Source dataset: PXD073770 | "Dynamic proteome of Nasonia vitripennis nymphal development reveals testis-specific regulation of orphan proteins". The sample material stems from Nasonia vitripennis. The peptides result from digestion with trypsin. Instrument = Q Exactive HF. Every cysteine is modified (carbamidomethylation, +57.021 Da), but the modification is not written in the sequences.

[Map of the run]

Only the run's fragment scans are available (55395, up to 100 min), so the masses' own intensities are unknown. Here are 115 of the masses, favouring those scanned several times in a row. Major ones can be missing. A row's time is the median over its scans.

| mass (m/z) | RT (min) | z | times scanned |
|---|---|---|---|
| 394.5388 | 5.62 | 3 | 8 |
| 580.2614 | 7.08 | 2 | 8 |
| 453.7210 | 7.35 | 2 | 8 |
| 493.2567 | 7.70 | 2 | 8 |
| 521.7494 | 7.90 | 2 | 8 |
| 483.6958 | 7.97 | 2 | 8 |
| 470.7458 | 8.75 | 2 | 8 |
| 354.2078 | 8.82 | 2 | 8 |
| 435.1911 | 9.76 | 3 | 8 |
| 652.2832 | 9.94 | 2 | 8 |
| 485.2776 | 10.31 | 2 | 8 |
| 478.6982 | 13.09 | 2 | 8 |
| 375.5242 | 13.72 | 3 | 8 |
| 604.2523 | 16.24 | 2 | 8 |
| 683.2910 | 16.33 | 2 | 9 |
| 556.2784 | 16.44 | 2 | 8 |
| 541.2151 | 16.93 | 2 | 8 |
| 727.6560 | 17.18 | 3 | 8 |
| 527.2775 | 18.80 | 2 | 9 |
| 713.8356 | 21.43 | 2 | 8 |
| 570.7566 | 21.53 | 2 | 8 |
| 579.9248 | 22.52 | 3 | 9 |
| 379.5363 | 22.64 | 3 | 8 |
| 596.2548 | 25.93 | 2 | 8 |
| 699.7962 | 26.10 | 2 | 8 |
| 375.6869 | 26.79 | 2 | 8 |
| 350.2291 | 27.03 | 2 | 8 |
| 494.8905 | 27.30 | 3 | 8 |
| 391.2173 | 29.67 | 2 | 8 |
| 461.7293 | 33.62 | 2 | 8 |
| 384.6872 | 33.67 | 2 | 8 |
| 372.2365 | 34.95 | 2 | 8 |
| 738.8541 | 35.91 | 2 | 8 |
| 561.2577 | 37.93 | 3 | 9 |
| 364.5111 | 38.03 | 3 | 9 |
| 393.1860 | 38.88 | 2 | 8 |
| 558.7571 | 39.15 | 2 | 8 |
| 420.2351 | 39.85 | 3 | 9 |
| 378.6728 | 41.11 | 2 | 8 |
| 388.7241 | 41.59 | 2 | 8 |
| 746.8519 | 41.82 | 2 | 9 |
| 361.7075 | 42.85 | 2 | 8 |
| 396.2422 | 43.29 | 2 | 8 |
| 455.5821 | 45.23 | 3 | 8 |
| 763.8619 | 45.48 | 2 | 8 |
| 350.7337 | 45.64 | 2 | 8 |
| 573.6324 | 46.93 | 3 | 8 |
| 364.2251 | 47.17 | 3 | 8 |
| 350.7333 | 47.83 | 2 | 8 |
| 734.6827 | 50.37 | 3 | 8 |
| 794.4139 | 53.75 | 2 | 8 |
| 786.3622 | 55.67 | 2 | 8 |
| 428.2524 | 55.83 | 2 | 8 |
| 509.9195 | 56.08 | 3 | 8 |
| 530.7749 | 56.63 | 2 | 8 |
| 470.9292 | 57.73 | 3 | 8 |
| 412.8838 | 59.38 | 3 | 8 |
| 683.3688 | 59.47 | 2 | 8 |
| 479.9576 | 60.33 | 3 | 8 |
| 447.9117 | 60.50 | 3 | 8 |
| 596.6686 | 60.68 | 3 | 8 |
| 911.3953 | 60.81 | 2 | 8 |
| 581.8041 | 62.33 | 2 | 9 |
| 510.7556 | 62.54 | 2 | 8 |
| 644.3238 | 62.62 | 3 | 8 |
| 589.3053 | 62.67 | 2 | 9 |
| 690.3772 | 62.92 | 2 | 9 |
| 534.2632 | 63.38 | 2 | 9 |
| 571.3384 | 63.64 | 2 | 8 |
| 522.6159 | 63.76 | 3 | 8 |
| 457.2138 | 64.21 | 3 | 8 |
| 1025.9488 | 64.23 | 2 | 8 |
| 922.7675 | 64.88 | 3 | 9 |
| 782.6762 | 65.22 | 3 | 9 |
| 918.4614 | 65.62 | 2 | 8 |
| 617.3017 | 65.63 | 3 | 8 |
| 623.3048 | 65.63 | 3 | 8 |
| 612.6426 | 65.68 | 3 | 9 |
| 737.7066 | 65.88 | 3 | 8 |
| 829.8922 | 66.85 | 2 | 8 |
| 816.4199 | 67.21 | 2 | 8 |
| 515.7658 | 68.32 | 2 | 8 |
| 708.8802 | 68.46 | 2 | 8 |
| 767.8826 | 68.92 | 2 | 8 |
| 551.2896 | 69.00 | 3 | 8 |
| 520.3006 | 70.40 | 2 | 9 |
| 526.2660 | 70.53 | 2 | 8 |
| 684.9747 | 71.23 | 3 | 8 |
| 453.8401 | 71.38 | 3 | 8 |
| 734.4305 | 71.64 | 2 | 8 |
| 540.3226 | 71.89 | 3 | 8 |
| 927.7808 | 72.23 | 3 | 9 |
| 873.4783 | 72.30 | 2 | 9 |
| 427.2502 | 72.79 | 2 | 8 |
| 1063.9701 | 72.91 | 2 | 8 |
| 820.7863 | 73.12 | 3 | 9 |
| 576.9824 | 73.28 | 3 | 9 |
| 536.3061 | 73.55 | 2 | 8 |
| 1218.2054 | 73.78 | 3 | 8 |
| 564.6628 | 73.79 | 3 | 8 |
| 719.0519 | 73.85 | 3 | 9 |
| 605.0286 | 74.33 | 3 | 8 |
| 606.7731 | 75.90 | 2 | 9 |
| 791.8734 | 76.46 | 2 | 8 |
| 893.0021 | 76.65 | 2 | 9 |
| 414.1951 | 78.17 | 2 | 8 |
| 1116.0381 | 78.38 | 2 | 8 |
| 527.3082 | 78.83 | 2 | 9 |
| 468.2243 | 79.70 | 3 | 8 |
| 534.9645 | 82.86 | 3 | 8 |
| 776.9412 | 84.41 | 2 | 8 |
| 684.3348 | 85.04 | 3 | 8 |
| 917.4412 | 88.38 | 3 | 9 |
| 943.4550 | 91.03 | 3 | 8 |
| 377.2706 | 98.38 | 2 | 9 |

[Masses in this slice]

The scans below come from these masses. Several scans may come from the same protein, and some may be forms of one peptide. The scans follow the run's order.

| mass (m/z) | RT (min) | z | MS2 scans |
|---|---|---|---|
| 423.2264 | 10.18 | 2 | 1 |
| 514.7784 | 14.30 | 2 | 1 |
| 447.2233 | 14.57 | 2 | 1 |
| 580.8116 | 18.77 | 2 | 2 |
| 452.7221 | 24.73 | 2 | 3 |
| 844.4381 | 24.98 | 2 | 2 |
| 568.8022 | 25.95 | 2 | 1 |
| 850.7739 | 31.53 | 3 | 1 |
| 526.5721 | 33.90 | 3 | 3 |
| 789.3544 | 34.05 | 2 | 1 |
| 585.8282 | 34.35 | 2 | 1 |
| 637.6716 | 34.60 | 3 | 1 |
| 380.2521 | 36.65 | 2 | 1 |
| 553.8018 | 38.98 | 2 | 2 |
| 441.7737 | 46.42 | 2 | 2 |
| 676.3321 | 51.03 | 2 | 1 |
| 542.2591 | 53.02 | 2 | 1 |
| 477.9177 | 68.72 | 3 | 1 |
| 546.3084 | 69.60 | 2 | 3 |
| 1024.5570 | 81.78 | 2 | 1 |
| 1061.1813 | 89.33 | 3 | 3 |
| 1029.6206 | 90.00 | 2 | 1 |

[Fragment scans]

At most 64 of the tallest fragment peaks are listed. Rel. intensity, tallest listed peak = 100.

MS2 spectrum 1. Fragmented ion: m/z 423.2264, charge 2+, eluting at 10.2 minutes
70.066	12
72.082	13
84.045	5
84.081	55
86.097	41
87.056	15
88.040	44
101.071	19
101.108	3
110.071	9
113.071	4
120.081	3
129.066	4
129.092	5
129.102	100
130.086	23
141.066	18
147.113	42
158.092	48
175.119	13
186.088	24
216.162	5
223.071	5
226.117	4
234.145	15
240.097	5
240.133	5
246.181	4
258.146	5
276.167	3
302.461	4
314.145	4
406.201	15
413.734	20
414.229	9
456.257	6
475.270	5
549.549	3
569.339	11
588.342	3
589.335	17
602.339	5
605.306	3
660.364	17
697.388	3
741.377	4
Marked peaks:
m/z 84.045: imm(Q-NH3)
m/z 84.081: imm(K-NH3)
m/z 86.097: imm(L/I)
m/z 87.056: a1
m/z 101.071: imm(Q)
m/z 101.108: imm(K)
m/z 129.102: y1-H2O
m/z 130.086: y1-NH3
m/z 147.113: y1
m/z 158.092: a2
m/z 186.088: b2
m/z 234.145: y2
m/z 240.097: b3-NH3
m/z 314.145: internal-ANQ
m/z 414.229: parent-H2O^2
m/z 589.335: y5
m/z 660.364: y6
Candidate peptides:
1. NAANQLSK (95%)
Source protein: Cytochrome b-c1 complex subunit 2, mitochondrial (100124277, A0A7M6UFT2)

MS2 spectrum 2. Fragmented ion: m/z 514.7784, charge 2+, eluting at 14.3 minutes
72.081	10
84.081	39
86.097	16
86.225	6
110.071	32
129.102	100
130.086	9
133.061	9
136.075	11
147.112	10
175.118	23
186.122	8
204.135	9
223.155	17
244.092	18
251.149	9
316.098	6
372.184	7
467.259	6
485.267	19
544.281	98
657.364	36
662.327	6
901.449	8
Marked peaks:
m/z 84.081: imm(K-NH3)
m/z 86.097: imm(L/I)
m/z 175.118: y1
m/z 244.092: b2
m/z 372.184: b3
m/z 467.259: b4-H2O
m/z 485.267: b4
m/z 544.281: y5
m/z 657.364: y6
Candidate peptides:
1. DQKLPSANR (99%)
Source protein: Bifunctional glutamate/proline--tRNA ligase (A0A7M7QFY7)

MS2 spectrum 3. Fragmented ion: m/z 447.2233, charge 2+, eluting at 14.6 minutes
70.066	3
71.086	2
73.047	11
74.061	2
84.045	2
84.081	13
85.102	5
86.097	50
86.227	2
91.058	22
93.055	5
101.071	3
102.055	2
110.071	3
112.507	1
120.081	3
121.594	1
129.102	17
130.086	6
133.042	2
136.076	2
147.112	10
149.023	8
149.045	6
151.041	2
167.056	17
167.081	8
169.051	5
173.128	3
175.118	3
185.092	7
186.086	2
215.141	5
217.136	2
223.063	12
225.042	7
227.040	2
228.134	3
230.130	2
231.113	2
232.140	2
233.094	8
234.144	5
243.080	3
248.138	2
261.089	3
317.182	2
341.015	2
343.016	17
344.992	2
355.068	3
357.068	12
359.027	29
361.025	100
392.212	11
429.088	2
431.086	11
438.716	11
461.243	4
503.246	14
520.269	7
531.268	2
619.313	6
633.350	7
Marked peaks:
m/z 74.061: imm(T)
m/z 84.045: imm(E-H2O)
m/z 84.081: imm(K-NH3)
m/z 86.097: imm(L/I)
m/z 101.071: imm(Q)
m/z 102.055: a1
m/z 129.102: y1-H2O
m/z 130.086: y1-NH3
m/z 147.112: y1
m/z 233.094: a2
m/z 234.144: y2
m/z 243.080: b2-H2O
m/z 261.089: b2
m/z 317.182: y6^2
m/z 392.212: y4
m/z 438.716: parent-NH3^2
m/z 503.246: y5-NH3
m/z 520.269: y5
m/z 633.350: y6
Candidate peptides:
1. EMIQGTSK (99%)
Source protein: Bifunctional glutamate/proline--tRNA ligase (A0A7M7QFY7)

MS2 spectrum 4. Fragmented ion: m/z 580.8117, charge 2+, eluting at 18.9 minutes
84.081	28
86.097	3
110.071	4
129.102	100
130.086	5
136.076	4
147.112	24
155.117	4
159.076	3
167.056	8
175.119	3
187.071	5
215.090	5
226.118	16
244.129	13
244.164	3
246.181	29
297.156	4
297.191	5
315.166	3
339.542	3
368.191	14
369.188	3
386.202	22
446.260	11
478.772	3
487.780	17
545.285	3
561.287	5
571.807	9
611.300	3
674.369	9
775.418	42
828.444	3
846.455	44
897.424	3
Marked peaks:
m/z 84.081: imm(K-NH3)
m/z 86.097: imm(L/I)
m/z 129.102: y1-H2O
m/z 130.086: y1-NH3
m/z 147.112: y1
m/z 159.076: a2
m/z 187.071: b2
m/z 244.129: b5^2
m/z 246.181: y2
m/z 297.156: b3-H2O
m/z 315.166: b3
m/z 368.191: b4-H2O
m/z 386.202: b4
m/z 446.260: y4
m/z 478.772: y9-H2O^2
m/z 487.780: y9^2
m/z 561.287: y5
m/z 571.807: parent-H2O^2
m/z 674.369: y6
m/z 775.418: y7
m/z 828.444: y8-H2O
m/z 846.455: y8
m/z 897.424: b9-H2O
Candidate peptides:
1. ADKATIDAEVK (99%)
Source protein: Bifunctional glutamate/proline--tRNA ligase (A0A7M7QFY7)

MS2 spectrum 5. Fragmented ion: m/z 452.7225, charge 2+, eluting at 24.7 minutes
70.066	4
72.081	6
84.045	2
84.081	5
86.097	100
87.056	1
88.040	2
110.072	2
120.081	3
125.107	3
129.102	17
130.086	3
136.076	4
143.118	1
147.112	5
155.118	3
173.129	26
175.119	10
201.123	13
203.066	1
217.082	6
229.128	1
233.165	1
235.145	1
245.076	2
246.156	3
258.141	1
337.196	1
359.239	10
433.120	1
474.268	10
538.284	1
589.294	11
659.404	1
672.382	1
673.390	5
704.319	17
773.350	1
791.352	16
Marked peaks:
m/z 86.097: imm(L/I)
m/z 88.040: imm(D)
m/z 173.129: a2
m/z 175.119: y1
m/z 201.123: b2
m/z 203.066: internal-SD
m/z 229.128: y2-NH3
m/z 246.156: y2
m/z 359.239: y3
m/z 433.120: internal-SDDD
m/z 474.268: y4
m/z 589.294: y5
m/z 704.319: y6
m/z 773.350: y7-H2O
m/z 791.352: y7
Candidate peptides:
1. LSDDDIAR (99%)
Source protein: Cytochrome b-c1 complex subunit 2, mitochondrial (100124277, A0A7M6UFT2)

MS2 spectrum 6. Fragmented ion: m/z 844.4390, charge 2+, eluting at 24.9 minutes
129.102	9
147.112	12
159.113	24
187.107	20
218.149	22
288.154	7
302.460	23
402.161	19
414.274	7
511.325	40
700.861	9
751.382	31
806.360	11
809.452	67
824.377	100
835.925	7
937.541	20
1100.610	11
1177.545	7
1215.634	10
Marked peaks:
m/z 129.102: y1-H2O
m/z 147.112: y1
m/z 159.113: a2
m/z 187.107: b2
m/z 218.149: y2
m/z 288.154: b3
m/z 402.161: internal-TGQD
m/z 414.274: y4
m/z 511.325: y5
m/z 700.861: y13^2
m/z 751.382: y14^2
m/z 809.452: y8
m/z 835.925: parent-NH3^2
m/z 937.541: y9
m/z 1100.610: y10
m/z 1177.545: b11
m/z 1215.634: y11
Candidate peptides:
1. SVTGQDYKPNSPPVAK (99%)
Source protein: Bifunctional glutamate/proline--tRNA ligase (A0A7M7QFY7)

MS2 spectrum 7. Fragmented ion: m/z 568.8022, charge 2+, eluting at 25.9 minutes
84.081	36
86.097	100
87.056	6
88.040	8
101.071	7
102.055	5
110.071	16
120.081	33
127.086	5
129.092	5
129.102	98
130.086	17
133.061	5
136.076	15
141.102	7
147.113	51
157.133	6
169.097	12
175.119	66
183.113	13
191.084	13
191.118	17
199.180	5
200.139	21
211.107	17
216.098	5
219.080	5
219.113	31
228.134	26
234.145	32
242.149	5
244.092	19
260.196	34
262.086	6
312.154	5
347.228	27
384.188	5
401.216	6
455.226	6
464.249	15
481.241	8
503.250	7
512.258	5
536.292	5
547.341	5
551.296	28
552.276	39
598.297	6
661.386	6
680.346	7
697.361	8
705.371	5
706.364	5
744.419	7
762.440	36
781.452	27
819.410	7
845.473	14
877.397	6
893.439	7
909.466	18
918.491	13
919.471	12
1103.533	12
Marked peaks:
m/z 84.081: imm(K-NH3)
m/z 86.097: imm(L/I)
m/z 87.056: imm(N)
m/z 129.102: y1-H2O
m/z 130.086: y1-NH3
m/z 147.113: y1
m/z 200.139: a2
m/z 211.107: b2-NH3
m/z 228.134: b2
m/z 234.145: y2
m/z 347.228: y3
m/z 503.250: y9-H2O^2
m/z 512.258: y9^2
m/z 547.341: y5
m/z 661.386: y6
m/z 744.419: y7-H2O
m/z 762.440: y7
m/z 845.473: y8-CH4SO
m/z 909.466: y8
Candidate peptides:
1. LNM[Oxidation]TNTVLSK (99%)
Source protein: Bifunctional glutamate/proline--tRNA ligase (A0A7M7QFY7)

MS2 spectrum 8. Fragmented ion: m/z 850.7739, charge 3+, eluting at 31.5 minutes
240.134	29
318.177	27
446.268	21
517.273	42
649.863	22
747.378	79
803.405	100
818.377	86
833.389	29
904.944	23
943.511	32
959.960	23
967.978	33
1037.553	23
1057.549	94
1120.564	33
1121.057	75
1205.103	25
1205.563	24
Marked peaks:
m/z 240.134: b3
m/z 318.177: y3
m/z 517.273: y5
m/z 649.863: y12^2
m/z 747.378: b15^2
m/z 803.405: y23^3
m/z 943.511: y9
m/z 967.978: y18^2
m/z 1057.549: y10
m/z 1120.564: y21^2
m/z 1121.057: y21^2 isotope
Candidate peptides:
1. AAPAPAHHDASPEKLNEAIIAQGNK (90%)
Source protein: Bifunctional glutamate/proline--tRNA ligase (A0A7M7QFY7)

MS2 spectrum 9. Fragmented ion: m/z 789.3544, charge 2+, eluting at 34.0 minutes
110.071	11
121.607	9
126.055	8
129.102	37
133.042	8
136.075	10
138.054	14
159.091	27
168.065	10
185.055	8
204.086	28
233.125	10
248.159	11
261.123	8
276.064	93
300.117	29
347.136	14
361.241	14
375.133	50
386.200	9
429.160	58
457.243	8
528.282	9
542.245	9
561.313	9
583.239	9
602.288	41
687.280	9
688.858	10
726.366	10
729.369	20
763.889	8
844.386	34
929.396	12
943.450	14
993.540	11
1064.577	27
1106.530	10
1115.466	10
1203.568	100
Marked peaks:
m/z 110.071: imm(H)
m/z 133.042: a1
m/z 136.075: imm(Y)
m/z 233.125: internal-PY-CO
m/z 261.123: internal-PY
m/z 276.064: b2
m/z 347.136: a3
m/z 375.133: b3
m/z 602.288: y11^2
m/z 729.369: y7
m/z 844.386: y8
m/z 943.450: y9
m/z 1106.530: y10
m/z 1203.568: y11
Candidate peptides:
1. CDVPYVDATAHSSR (90%)
Source protein: Bifunctional glutamate/proline--tRNA ligase (A0A7M7QFY7)

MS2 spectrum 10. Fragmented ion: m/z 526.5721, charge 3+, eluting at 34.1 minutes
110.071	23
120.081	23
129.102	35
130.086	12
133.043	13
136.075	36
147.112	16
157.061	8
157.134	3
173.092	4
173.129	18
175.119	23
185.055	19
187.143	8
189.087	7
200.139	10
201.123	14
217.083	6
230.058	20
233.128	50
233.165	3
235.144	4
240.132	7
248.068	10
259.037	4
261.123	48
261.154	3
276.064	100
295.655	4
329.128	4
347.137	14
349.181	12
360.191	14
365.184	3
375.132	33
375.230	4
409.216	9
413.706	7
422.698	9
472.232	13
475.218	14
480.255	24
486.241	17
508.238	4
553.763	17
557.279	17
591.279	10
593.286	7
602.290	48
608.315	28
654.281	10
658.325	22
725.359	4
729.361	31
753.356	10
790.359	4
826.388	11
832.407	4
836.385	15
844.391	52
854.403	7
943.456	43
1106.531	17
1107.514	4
Same neutral mass as scan 9, at another charge and at about the same time. Recurring here: that scan's b2, b3, y7, y8, y9 and y11^2.
Marked peaks:
m/z 110.071: imm(H)
m/z 133.043: a1
m/z 136.075: imm(Y)
m/z 173.092: internal-AT
m/z 175.119: y1
m/z 233.128: internal-PY-CO
m/z 248.068: a2
m/z 261.123: internal-PY
m/z 276.064: b2
m/z 347.137: a3
m/z 349.181: y3
m/z 360.191: internal-VPY
m/z 365.184: y7^2
m/z 375.132: b3
m/z 422.698: y8^2
m/z 472.232: y9^2
m/z 475.218: internal-DVPY
m/z 486.241: y4
m/z 553.763: y10^2
m/z 557.279: y5
m/z 593.286: y11-H2O^2
m/z 602.290: y11^2
m/z 658.325: y6
m/z 729.361: y7
m/z 844.391: y8
m/z 943.456: y9
Candidate peptides:
1. CDVPYVDATAHSSR (99%)
Source protein: Bifunctional glutamate/proline--tRNA ligase (A0A7M7QFY7)

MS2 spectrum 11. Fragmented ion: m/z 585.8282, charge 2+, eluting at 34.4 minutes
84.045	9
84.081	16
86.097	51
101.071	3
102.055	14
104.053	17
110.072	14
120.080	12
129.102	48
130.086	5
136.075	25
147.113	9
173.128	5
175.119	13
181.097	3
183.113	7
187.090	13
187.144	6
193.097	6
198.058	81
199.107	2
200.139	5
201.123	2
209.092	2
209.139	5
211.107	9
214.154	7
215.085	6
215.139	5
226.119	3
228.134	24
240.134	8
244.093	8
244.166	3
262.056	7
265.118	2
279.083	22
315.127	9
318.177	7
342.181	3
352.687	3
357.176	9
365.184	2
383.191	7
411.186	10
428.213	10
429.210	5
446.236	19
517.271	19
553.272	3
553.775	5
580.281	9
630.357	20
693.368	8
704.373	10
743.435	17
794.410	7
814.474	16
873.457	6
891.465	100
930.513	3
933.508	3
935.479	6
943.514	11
Relative to scan 8, the neutral mass is about 1379.66 Da lighter. Shared peaks include scan 8's y3, y5 and y9.
Marked peaks:
m/z 84.045: imm(E-H2O)
m/z 84.081: imm(K-NH3)
m/z 86.097: imm(L/I)
m/z 101.071: imm(Q)
m/z 102.055: imm(E)
m/z 129.102: y1-H2O
m/z 130.086: y1-NH3
m/z 147.113: y1
m/z 200.139: a2
m/z 211.107: b2-NH3
m/z 228.134: b2
m/z 315.127: internal-NEA
m/z 318.177: y3
m/z 357.176: b3
m/z 411.186: b4-NH3
m/z 428.213: b4
m/z 429.210: y4-NH3
m/z 446.236: y4
m/z 517.271: y5
m/z 630.357: y6
m/z 743.435: y7
m/z 814.474: y8
m/z 943.514: y9
Candidate peptides:
1. LNEAIIAQGNK (99%)
Source protein: Bifunctional glutamate/proline--tRNA ligase (A0A7M7QFY7)
Likely co-fragmented peptide: M[Oxidation]MPTINYQR, charge 2, m/z 585.28; its peaks: y1 175.119, b2 279.083, y4 580.281, y5 693.368, y6 794.410, y7 891.465

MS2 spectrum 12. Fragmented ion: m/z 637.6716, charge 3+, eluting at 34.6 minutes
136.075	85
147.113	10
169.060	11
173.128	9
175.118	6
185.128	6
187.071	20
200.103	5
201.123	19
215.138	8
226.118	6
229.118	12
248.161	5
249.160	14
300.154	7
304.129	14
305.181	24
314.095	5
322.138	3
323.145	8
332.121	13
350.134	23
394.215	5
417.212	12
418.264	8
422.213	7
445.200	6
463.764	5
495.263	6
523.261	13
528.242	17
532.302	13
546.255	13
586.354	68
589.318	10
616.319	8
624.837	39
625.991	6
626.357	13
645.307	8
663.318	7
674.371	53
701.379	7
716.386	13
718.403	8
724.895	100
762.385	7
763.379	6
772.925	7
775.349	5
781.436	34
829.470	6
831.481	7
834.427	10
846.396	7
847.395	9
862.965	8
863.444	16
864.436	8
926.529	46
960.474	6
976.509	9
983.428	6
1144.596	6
Marked peaks:
m/z 136.075: imm(Y)
m/z 147.113: y1
m/z 169.060: b2-H2O
m/z 185.128: internal-AI
m/z 187.071: b2
m/z 201.123: y4-NH3^2
m/z 215.138: internal-LT
m/z 248.161: y2
m/z 305.181: y3
m/z 322.138: a3
m/z 323.145: internal-ANH
m/z 332.121: b3-H2O
m/z 350.134: b3
m/z 418.264: y4
m/z 422.213: internal-VANH
m/z 463.764: y9^2
m/z 532.302: y10^2
m/z 546.255: b5-H2O
m/z 586.354: y6
m/z 589.318: y11^2
m/z 616.319: y12-NH3^2
m/z 624.837: y12^2
m/z 674.371: y13^2
m/z 701.379: y7
m/z 716.386: y14-NH3^2
m/z 724.895: y14^2
m/z 772.925: y15-NH3^2
m/z 781.436: y15^2
m/z 829.470: y8
m/z 862.965: y16^2
m/z 926.529: y9
Candidate peptides:
1. EGYLTVANHPKDPAIGTK (99%)
Source protein: Bifunctional glutamate/proline--tRNA ligase (A0A7M7QFY7)

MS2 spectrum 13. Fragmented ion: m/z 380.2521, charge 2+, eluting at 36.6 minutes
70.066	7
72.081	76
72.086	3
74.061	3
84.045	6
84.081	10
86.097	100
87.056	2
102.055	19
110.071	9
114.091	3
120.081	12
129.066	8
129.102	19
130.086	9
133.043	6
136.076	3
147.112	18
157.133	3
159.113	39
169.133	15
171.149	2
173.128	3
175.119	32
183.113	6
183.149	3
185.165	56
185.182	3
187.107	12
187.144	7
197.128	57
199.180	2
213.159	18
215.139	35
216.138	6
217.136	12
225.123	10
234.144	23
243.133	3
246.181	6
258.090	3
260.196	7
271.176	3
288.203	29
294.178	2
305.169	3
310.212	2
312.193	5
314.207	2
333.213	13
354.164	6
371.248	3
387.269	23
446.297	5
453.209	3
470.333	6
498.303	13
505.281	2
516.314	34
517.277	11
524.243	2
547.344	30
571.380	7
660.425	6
Marked peaks:
m/z 72.081: imm(V)
m/z 74.061: imm(T)
m/z 84.081: imm(K-NH3)
m/z 86.097: imm(L/I)
m/z 129.102: y1-H2O
m/z 130.086: y1-NH3
m/z 147.112: y1
m/z 159.113: internal-VS-CO
m/z 185.165: a2
m/z 187.107: internal-VS
m/z 213.159: b2
m/z 215.139: y4-NH3^2
m/z 234.144: y2
m/z 314.207: b3
m/z 333.213: y3
m/z 371.248: parent-H2O^2
m/z 446.297: y4
m/z 547.344: y5
m/z 660.425: y6
Candidate peptides:
1. VLTLVSK (99%)
Source protein: Bifunctional glutamate/proline--tRNA ligase (A0A7M7QFY7)

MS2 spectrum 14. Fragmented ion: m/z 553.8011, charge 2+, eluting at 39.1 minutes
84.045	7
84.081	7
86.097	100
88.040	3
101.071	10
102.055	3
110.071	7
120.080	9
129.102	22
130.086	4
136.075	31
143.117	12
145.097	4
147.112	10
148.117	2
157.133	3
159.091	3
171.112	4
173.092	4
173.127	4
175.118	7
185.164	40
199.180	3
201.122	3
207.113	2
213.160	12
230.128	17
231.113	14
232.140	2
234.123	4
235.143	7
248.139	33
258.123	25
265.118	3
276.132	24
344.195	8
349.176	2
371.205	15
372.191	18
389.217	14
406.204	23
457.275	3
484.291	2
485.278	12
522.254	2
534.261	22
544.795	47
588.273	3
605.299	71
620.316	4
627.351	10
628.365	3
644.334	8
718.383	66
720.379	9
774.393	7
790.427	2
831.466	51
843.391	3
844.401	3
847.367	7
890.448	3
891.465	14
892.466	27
Marked peaks:
m/z 84.045: imm(Q-NH3)
m/z 86.097: imm(L/I)
m/z 101.071: a1
m/z 120.080: imm(F)
m/z 175.118: y1
m/z 248.139: a2
m/z 258.123: b2-H2O
m/z 276.132: b2
m/z 371.205: b3-H2O
m/z 372.191: b3-NH3
m/z 389.217: b3
m/z 406.204: y4
m/z 484.291: b4-H2O
m/z 485.278: b4-NH3
m/z 534.261: y5
m/z 544.795: parent-H2O^2
m/z 588.273: y6-NH3
m/z 605.299: y6
m/z 718.383: y7
m/z 831.466: y8
Candidate peptides:
1. QFIIAQGSSR (99%)
Source protein: Bifunctional glutamate/proline--tRNA ligase (A0A7M7QFY7)

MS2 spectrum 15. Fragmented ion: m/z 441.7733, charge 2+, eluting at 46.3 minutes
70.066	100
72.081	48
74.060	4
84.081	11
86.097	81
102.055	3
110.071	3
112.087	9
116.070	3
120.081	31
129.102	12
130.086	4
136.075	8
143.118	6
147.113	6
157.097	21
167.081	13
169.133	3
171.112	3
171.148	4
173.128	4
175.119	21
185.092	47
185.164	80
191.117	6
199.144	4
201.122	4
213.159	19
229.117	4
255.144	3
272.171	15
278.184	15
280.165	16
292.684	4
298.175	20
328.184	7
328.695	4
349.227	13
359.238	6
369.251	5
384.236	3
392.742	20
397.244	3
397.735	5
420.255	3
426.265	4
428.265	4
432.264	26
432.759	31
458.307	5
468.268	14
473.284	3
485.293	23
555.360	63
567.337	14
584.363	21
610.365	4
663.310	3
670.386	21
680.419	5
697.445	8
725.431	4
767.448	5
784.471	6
Marked peaks:
m/z 70.066: imm(P)
m/z 72.081: imm(V)
m/z 86.097: imm(L/I)
m/z 112.087: imm(R-NH3)
m/z 143.118: internal-VA-CO
m/z 171.112: internal-VA
m/z 175.119: y1
m/z 185.164: a2
m/z 201.122: internal-ID-CO
m/z 213.159: b2
m/z 229.117: internal-ID
m/z 278.184: y5^2
m/z 328.184: b3
m/z 359.238: y3
m/z 458.307: y4
m/z 555.360: y5
m/z 670.386: y6
Candidate peptides:
1. VIDPVAIR (99%)
Source protein: Bifunctional glutamate/proline--tRNA ligase (A0A7M7QFY7)

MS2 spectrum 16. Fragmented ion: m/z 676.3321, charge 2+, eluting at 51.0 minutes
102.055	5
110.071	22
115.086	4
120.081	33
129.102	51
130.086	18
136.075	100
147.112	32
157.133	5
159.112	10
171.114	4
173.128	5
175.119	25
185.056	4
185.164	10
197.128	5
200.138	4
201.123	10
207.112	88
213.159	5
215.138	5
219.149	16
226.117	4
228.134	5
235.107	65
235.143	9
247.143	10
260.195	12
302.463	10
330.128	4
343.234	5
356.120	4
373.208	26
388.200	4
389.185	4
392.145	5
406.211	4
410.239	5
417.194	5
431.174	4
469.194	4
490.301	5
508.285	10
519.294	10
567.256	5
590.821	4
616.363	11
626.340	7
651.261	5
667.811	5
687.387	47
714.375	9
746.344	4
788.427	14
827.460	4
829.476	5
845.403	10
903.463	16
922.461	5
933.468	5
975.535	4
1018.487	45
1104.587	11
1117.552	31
Marked peaks:
m/z 129.102: y1-H2O
m/z 130.086: y1-NH3
m/z 136.075: imm(Y)
m/z 147.112: y1
m/z 207.112: a2
m/z 235.107: b2
m/z 330.128: internal-VDD
m/z 388.200: y3-H2O
m/z 389.185: y3-NH3
m/z 406.211: y3
m/z 410.239: internal-PALQ
m/z 431.174: internal-VDDT
m/z 519.294: y4
m/z 667.811: parent-NH3^2
m/z 687.387: y6
m/z 788.427: y7
m/z 903.463: y8
m/z 1018.487: y9
m/z 1117.552: y10
Candidate peptides:
1. AYVDDTPALQMK (99%)
Source protein: Bifunctional glutamate/proline--tRNA ligase (A0A7M7QFY7)

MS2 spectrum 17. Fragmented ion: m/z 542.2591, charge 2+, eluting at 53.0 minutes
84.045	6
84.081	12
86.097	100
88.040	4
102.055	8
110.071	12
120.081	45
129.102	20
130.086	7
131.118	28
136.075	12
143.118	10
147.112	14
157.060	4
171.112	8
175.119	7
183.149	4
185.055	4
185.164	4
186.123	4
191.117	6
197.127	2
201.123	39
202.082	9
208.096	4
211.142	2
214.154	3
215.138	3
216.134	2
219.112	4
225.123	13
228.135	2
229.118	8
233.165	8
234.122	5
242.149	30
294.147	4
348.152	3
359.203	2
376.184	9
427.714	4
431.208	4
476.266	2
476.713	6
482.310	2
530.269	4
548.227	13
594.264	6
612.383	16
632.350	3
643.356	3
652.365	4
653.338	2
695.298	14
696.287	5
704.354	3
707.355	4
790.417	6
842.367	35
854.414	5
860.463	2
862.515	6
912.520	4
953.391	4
Marked peaks:
m/z 84.045: imm(Q-NH3)
m/z 84.081: imm(K-NH3)
m/z 86.097: imm(L/I)
m/z 88.040: imm(D)
m/z 120.081: imm(F)
m/z 129.102: y1-H2O
m/z 130.086: y1-NH3
m/z 147.112: y1
m/z 214.154: a2
m/z 225.123: b2-NH3
m/z 242.149: b2
m/z 348.152: y6^2
m/z 376.184: y3
m/z 476.713: y8-H2O^2
m/z 548.227: y5
m/z 695.298: y6
m/z 842.367: y7
m/z 953.391: y8-NH3
Candidate peptides:
1. LQFFGDNDK (99%)
Source protein: Bifunctional glutamate/proline--tRNA ligase (A0A7M7QFY7)

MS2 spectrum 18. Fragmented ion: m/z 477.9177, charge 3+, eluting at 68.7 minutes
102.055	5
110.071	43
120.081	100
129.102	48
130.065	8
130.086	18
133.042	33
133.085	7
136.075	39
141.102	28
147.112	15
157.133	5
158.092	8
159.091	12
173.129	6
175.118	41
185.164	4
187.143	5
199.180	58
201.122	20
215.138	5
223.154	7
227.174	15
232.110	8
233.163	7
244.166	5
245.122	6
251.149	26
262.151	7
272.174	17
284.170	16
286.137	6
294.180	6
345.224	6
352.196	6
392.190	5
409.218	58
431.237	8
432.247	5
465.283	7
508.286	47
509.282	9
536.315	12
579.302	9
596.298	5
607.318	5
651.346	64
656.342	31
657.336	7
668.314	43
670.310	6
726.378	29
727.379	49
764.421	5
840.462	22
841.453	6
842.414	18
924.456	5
Marked peaks:
m/z 110.071: imm(H)
m/z 120.081: imm(F)
m/z 133.042: imm(C(cam))
m/z 158.092: y1-NH3
m/z 175.118: y1
m/z 187.143: internal-LT-CO
m/z 215.138: internal-LT
m/z 223.154: a2
m/z 245.122: y2-NH3
m/z 251.149: b2
m/z 262.151: y2
m/z 352.196: b3
m/z 392.190: y3-NH3
m/z 409.218: y3
m/z 465.283: b4
m/z 508.286: y4
m/z 536.315: b5
m/z 651.346: b6
m/z 668.314: y5
m/z 764.421: b7
m/z 924.456: b8
Candidate peptides:
1. HLTIADICVFSR (99%)
Source protein: Bifunctional glutamate/proline--tRNA ligase (A0A7M7QFY7)

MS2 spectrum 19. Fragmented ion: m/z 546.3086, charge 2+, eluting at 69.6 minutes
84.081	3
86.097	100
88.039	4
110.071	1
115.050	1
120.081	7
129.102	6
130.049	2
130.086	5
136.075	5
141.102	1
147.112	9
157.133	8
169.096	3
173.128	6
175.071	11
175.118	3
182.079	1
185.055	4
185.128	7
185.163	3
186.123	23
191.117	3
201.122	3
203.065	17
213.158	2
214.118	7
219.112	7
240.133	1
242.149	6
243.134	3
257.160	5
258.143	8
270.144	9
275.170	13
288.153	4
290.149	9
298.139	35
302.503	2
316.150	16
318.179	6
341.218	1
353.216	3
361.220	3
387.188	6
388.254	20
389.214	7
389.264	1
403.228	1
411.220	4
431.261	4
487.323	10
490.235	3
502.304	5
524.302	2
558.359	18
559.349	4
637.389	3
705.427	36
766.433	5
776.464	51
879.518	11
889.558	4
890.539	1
Marked peaks:
m/z 84.081: imm(K-NH3)
m/z 86.097: imm(L/I)
m/z 88.039: a1
m/z 120.081: imm(F)
m/z 129.102: y1-H2O
m/z 130.086: y1-NH3
m/z 147.112: y1
m/z 157.133: internal-IA-CO
m/z 173.128: internal-SI-CO
m/z 175.071: a2
m/z 185.055: b2-H2O
m/z 185.128: internal-IA
m/z 185.163: internal-VL-CO
m/z 191.117: internal-AF-CO
m/z 201.122: internal-SI
m/z 203.065: b2
m/z 213.158: internal-VL
m/z 219.112: internal-AF
m/z 242.149: internal-LQ
m/z 257.160: y2-H2O
m/z 258.143: y2-NH3
m/z 275.170: y2
m/z 288.153: a3
m/z 290.149: internal-AFA
m/z 298.139: b3-H2O
m/z 316.150: b3
m/z 318.179: internal-FAV
m/z 341.218: internal-VLQ
m/z 353.216: y6^2
m/z 387.188: b4
m/z 388.254: y3
m/z 389.214: internal-AFAV
m/z 431.261: internal-FAVL
m/z 487.323: y4
m/z 558.359: y5
m/z 705.427: y6
m/z 776.464: y7
m/z 889.558: y8
Candidate peptides:
1. DSIAFAVLQK (99%)
Source protein: Cytochrome b-c1 complex subunit 2, mitochondrial (100124277, A0A7M6UFT2)
Likely co-fragmented peptide: NVIEILTYK, charge 2, m/z 546.82; its peaks: b2 214.118, y3 411.220, y5 637.389, y6 766.433, y7 879.518

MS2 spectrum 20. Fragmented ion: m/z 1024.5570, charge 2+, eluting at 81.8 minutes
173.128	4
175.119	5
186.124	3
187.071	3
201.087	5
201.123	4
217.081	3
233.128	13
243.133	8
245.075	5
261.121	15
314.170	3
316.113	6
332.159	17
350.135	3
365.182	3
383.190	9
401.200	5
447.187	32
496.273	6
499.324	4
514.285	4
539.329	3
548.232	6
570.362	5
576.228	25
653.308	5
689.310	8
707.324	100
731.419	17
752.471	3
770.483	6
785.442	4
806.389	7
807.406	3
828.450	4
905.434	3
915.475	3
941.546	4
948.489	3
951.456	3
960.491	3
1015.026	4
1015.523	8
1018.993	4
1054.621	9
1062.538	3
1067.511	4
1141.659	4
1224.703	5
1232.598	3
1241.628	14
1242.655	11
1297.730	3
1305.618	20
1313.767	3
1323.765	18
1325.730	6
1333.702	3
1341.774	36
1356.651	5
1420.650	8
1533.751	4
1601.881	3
Marked peaks:
m/z 173.128: internal-TV-CO
m/z 186.124: b2
m/z 187.071: internal-AD
m/z 201.123: internal-TV
m/z 217.081: internal-DE-CO
m/z 233.128: internal-PY-CO
m/z 243.133: y2-H2O
m/z 245.075: internal-DE
m/z 261.121: internal-PY
m/z 316.113: internal-ADE
m/z 332.159: internal-PYA
m/z 350.135: internal-YAD
m/z 447.187: internal-PYAD
m/z 499.324: b5
m/z 570.362: b6
m/z 576.228: internal-PYADE
m/z 689.310: y6-H2O
m/z 707.324: y6
m/z 752.471: b8-H2O
m/z 770.483: b8
m/z 806.389: y7
m/z 828.450: b17-NH3^2
m/z 941.546: b10
m/z 1054.621: b11
m/z 1141.659: b12
m/z 1224.703: b13-H2O
m/z 1323.765: b14-H2O
m/z 1341.774: b14
m/z 1601.881: b16
Candidate peptides:
1. GKLTVASIGNLSTVPYADEL (90%)
Source protein: Cytochrome b-c1 complex subunit 2, mitochondrial (100124277, A0A7M6UFT2)

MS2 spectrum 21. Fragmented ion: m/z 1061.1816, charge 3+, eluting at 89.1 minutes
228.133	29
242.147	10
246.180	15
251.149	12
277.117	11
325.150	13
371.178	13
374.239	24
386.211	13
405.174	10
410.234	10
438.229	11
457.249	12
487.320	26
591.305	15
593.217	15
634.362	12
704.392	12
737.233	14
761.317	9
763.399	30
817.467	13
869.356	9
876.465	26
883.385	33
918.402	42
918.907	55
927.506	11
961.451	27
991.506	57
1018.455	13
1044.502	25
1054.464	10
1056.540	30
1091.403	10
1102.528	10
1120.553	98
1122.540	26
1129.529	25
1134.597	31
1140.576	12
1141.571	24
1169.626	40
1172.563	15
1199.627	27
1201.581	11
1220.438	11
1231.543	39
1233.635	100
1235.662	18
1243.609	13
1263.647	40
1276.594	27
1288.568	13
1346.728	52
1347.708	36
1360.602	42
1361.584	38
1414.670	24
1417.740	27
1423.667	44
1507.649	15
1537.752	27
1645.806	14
Marked peaks:
m/z 246.180: y2
m/z 374.239: y3
m/z 405.174: internal-FEQ
m/z 487.320: y4
m/z 593.217: b5
m/z 634.362: y5
m/z 761.317: b7
m/z 763.399: y6
m/z 918.402: b16^2
m/z 918.907: b16^2 isotope
m/z 927.506: y8-CH4SO
m/z 991.506: y8
m/z 1018.455: b9
m/z 1102.528: y9-H2O
m/z 1120.553: y9
m/z 1231.543: b11
m/z 1233.635: y10
m/z 1346.728: y11
m/z 1360.602: b12
m/z 1417.740: y12
m/z 1507.649: b13
Candidate peptides:
1. FDDTNPAKENVEFEQAILEDLEM[Oxidation]LQVK (99%)
Source protein: Bifunctional glutamate/proline--tRNA ligase (A0A7M7QFY7)

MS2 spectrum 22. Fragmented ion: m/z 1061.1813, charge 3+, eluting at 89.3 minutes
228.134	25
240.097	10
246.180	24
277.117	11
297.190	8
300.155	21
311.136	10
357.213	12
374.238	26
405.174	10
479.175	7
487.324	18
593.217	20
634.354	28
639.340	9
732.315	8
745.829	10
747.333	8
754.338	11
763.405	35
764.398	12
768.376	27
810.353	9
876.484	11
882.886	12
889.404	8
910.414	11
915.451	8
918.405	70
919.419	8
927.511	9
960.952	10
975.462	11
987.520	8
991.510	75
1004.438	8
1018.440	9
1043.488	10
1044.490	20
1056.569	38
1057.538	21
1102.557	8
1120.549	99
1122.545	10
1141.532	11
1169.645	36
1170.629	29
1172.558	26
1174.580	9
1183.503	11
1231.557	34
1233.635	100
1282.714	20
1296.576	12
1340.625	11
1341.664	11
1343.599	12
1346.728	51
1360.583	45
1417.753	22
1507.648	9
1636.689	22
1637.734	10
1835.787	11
The same precursor as scan 21 and at about the same time. The peaks in common include that scan's y4, y5, y6, y8, y9, y10, y11 and y12.
Marked peaks:
m/z 228.134: internal-QV
m/z 246.180: y2
m/z 277.117: internal-EF
m/z 297.190: internal-PAK
m/z 357.213: y3-NH3
m/z 374.238: y3
m/z 405.174: internal-FEQ
m/z 479.175: b4
m/z 487.324: y4
m/z 593.217: b5
m/z 634.354: y5
m/z 639.340: internal-PAKENV
m/z 745.829: b13-NH3^2
m/z 754.338: b13^2
m/z 763.405: y6
m/z 764.398: y13-H2O^2
m/z 810.353: b14-NH3^2
m/z 876.484: y7
m/z 882.886: b15^2
m/z 889.404: b8
m/z 918.405: b16^2
m/z 927.511: y8-CH4SO
m/z 991.510: y8
m/z 1018.440: b9
m/z 1102.557: y9-H2O
m/z 1120.549: y9
m/z 1231.557: b11
m/z 1233.635: y10
m/z 1282.714: y11-CH4SO
m/z 1346.728: y11
m/z 1360.583: b12
m/z 1417.753: y12
m/z 1507.648: b13
m/z 1636.689: b14
m/z 1835.787: b16
Candidate peptides:
1. FDDTNPAKENVEFEQAILEDLEM[Oxidation]LQVK (99%)
Source protein: Bifunctional glutamate/proline--tRNA ligase (A0A7M7QFY7)

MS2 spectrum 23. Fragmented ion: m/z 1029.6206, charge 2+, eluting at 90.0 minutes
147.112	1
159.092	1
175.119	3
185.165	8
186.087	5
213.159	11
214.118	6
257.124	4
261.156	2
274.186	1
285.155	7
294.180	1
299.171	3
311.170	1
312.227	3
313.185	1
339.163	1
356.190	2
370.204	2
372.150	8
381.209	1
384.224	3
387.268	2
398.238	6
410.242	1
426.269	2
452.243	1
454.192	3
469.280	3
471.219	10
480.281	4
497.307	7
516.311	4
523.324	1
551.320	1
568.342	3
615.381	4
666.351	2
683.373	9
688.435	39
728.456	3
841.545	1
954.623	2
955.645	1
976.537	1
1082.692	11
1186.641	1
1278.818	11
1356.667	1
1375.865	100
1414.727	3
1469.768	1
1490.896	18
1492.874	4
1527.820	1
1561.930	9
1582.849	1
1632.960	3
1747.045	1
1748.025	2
Marked peaks:
m/z 175.119: y1
m/z 185.165: a2
m/z 186.087: internal-NA
m/z 213.159: b2
m/z 214.118: internal-VN
m/z 257.124: internal-NAA
m/z 274.186: y2
m/z 285.155: internal-VNA
m/z 294.180: internal-PPV
m/z 312.227: b3
m/z 313.185: internal-VVN
m/z 356.190: internal-VNAA
m/z 372.150: internal-NAAD
m/z 384.224: internal-VVNA
m/z 387.268: y3
m/z 426.269: b4
m/z 480.281: b5-NH3
m/z 497.307: b5
m/z 516.311: y4
m/z 551.320: b6-NH3
m/z 568.342: b6
m/z 615.381: y5
m/z 666.351: b7-NH3
m/z 683.373: b7
m/z 688.435: y13^2
m/z 728.456: y6
m/z 841.545: y7
m/z 954.623: y8
m/z 976.537: b10
m/z 1082.692: y10
m/z 1278.818: y12
m/z 1375.865: y13
m/z 1490.896: y14
m/z 1561.930: y15
m/z 1632.960: y16
Candidate peptides:
1. LVVNAADPPVGALLIVEIVR (99%)
Source protein: Bifunctional glutamate/proline--tRNA ligase (A0A7M7QFY7)

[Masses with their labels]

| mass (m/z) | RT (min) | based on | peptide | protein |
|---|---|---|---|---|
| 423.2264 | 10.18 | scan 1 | NAANQLSK | Cytochrome b-c1 complex subunit 2, mitochondrial (A0A7M6UFT2) |
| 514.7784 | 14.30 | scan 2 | DQKLPSANR | Bifunctional glutamate/proline--tRNA ligase (A0A7M7QFY7) |
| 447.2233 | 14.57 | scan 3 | EMIQGTSK | Bifunctional glutamate/proline--tRNA ligase (A0A7M7QFY7) |
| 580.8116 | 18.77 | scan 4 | ADKATIDAEVK | Bifunctional glutamate/proline--tRNA ligase (A0A7M7QFY7) |
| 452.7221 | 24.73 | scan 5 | LSDDDIAR | Cytochrome b-c1 complex subunit 2, mitochondrial (A0A7M6UFT2) |
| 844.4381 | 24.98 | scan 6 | SVTGQDYKPNSPPVAK | Bifunctional glutamate/proline--tRNA ligase (A0A7M7QFY7) |
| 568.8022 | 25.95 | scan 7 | LNM[Oxidation]TNTVLSK | Bifunctional glutamate/proline--tRNA ligase (A0A7M7QFY7) |
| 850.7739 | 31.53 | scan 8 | AAPAPAHHDASPEKLNEAIIAQGNK | Bifunctional glutamate/proline--tRNA ligase (A0A7M7QFY7) |
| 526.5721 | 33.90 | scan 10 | CDVPYVDATAHSSR | Bifunctional glutamate/proline--tRNA ligase (A0A7M7QFY7) |
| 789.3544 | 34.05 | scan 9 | CDVPYVDATAHSSR | Bifunctional glutamate/proline--tRNA ligase (A0A7M7QFY7) |
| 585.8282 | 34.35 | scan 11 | LNEAIIAQGNK | Bifunctional glutamate/proline--tRNA ligase (A0A7M7QFY7) |
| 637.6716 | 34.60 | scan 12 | EGYLTVANHPKDPAIGTK | Bifunctional glutamate/proline--tRNA ligase (A0A7M7QFY7) |
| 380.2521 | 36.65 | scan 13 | VLTLVSK | Bifunctional glutamate/proline--tRNA ligase (A0A7M7QFY7) |
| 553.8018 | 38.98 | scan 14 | QFIIAQGSSR | Bifunctional glutamate/proline--tRNA ligase (A0A7M7QFY7) |
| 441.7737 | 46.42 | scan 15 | VIDPVAIR | Bifunctional glutamate/proline--tRNA ligase (A0A7M7QFY7) |
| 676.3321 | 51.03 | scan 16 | AYVDDTPALQMK | Bifunctional glutamate/proline--tRNA ligase (A0A7M7QFY7) |
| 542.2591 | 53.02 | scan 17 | LQFFGDNDK | Bifunctional glutamate/proline--tRNA ligase (A0A7M7QFY7) |
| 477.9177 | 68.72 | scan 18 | HLTIADICVFSR | Bifunctional glutamate/proline--tRNA ligase (A0A7M7QFY7) |
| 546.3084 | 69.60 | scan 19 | DSIAFAVLQK | Cytochrome b-c1 complex subunit 2, mitochondrial (A0A7M6UFT2) |
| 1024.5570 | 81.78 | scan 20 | GKLTVASIGNLSTVPYADEL | Cytochrome b-c1 complex subunit 2, mitochondrial (A0A7M6UFT2) |
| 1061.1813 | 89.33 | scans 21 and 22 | FDDTNPAKENVEFEQAILEDLEM[Oxidation]LQVK | Bifunctional glutamate/proline--tRNA ligase (A0A7M7QFY7) |
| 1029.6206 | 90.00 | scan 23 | LVVNAADPPVGALLIVEIVR | Bifunctional glutamate/proline--tRNA ligase (A0A7M7QFY7) |

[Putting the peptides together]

- Scans 1, 5, 19 and 20: 4 peptides of Cytochrome b-c1 complex subunit 2, mitochondrial (100124277, A0A7M6UFT2). These scans cover residues 274-283, 354-361 and 414-441 of its 441 residues.
- Scans 2, 3, 4, 6, 7, 8, 9, 10, 11, 12, 13, 14, 15, 16, 17, 18, 21, 22 and 23: 17 peptides of Bifunctional glutamate/proline--tRNA ligase (A0A7M7QFY7). These scans cover residues 5-24, 46-54, 125-136, 169-175, 253-279, 306-317, 321-329, 342-349, 443-452, 490-499, 516-523, 542-559, 704-717, 779-789 and 800-840 of its 1706 residues.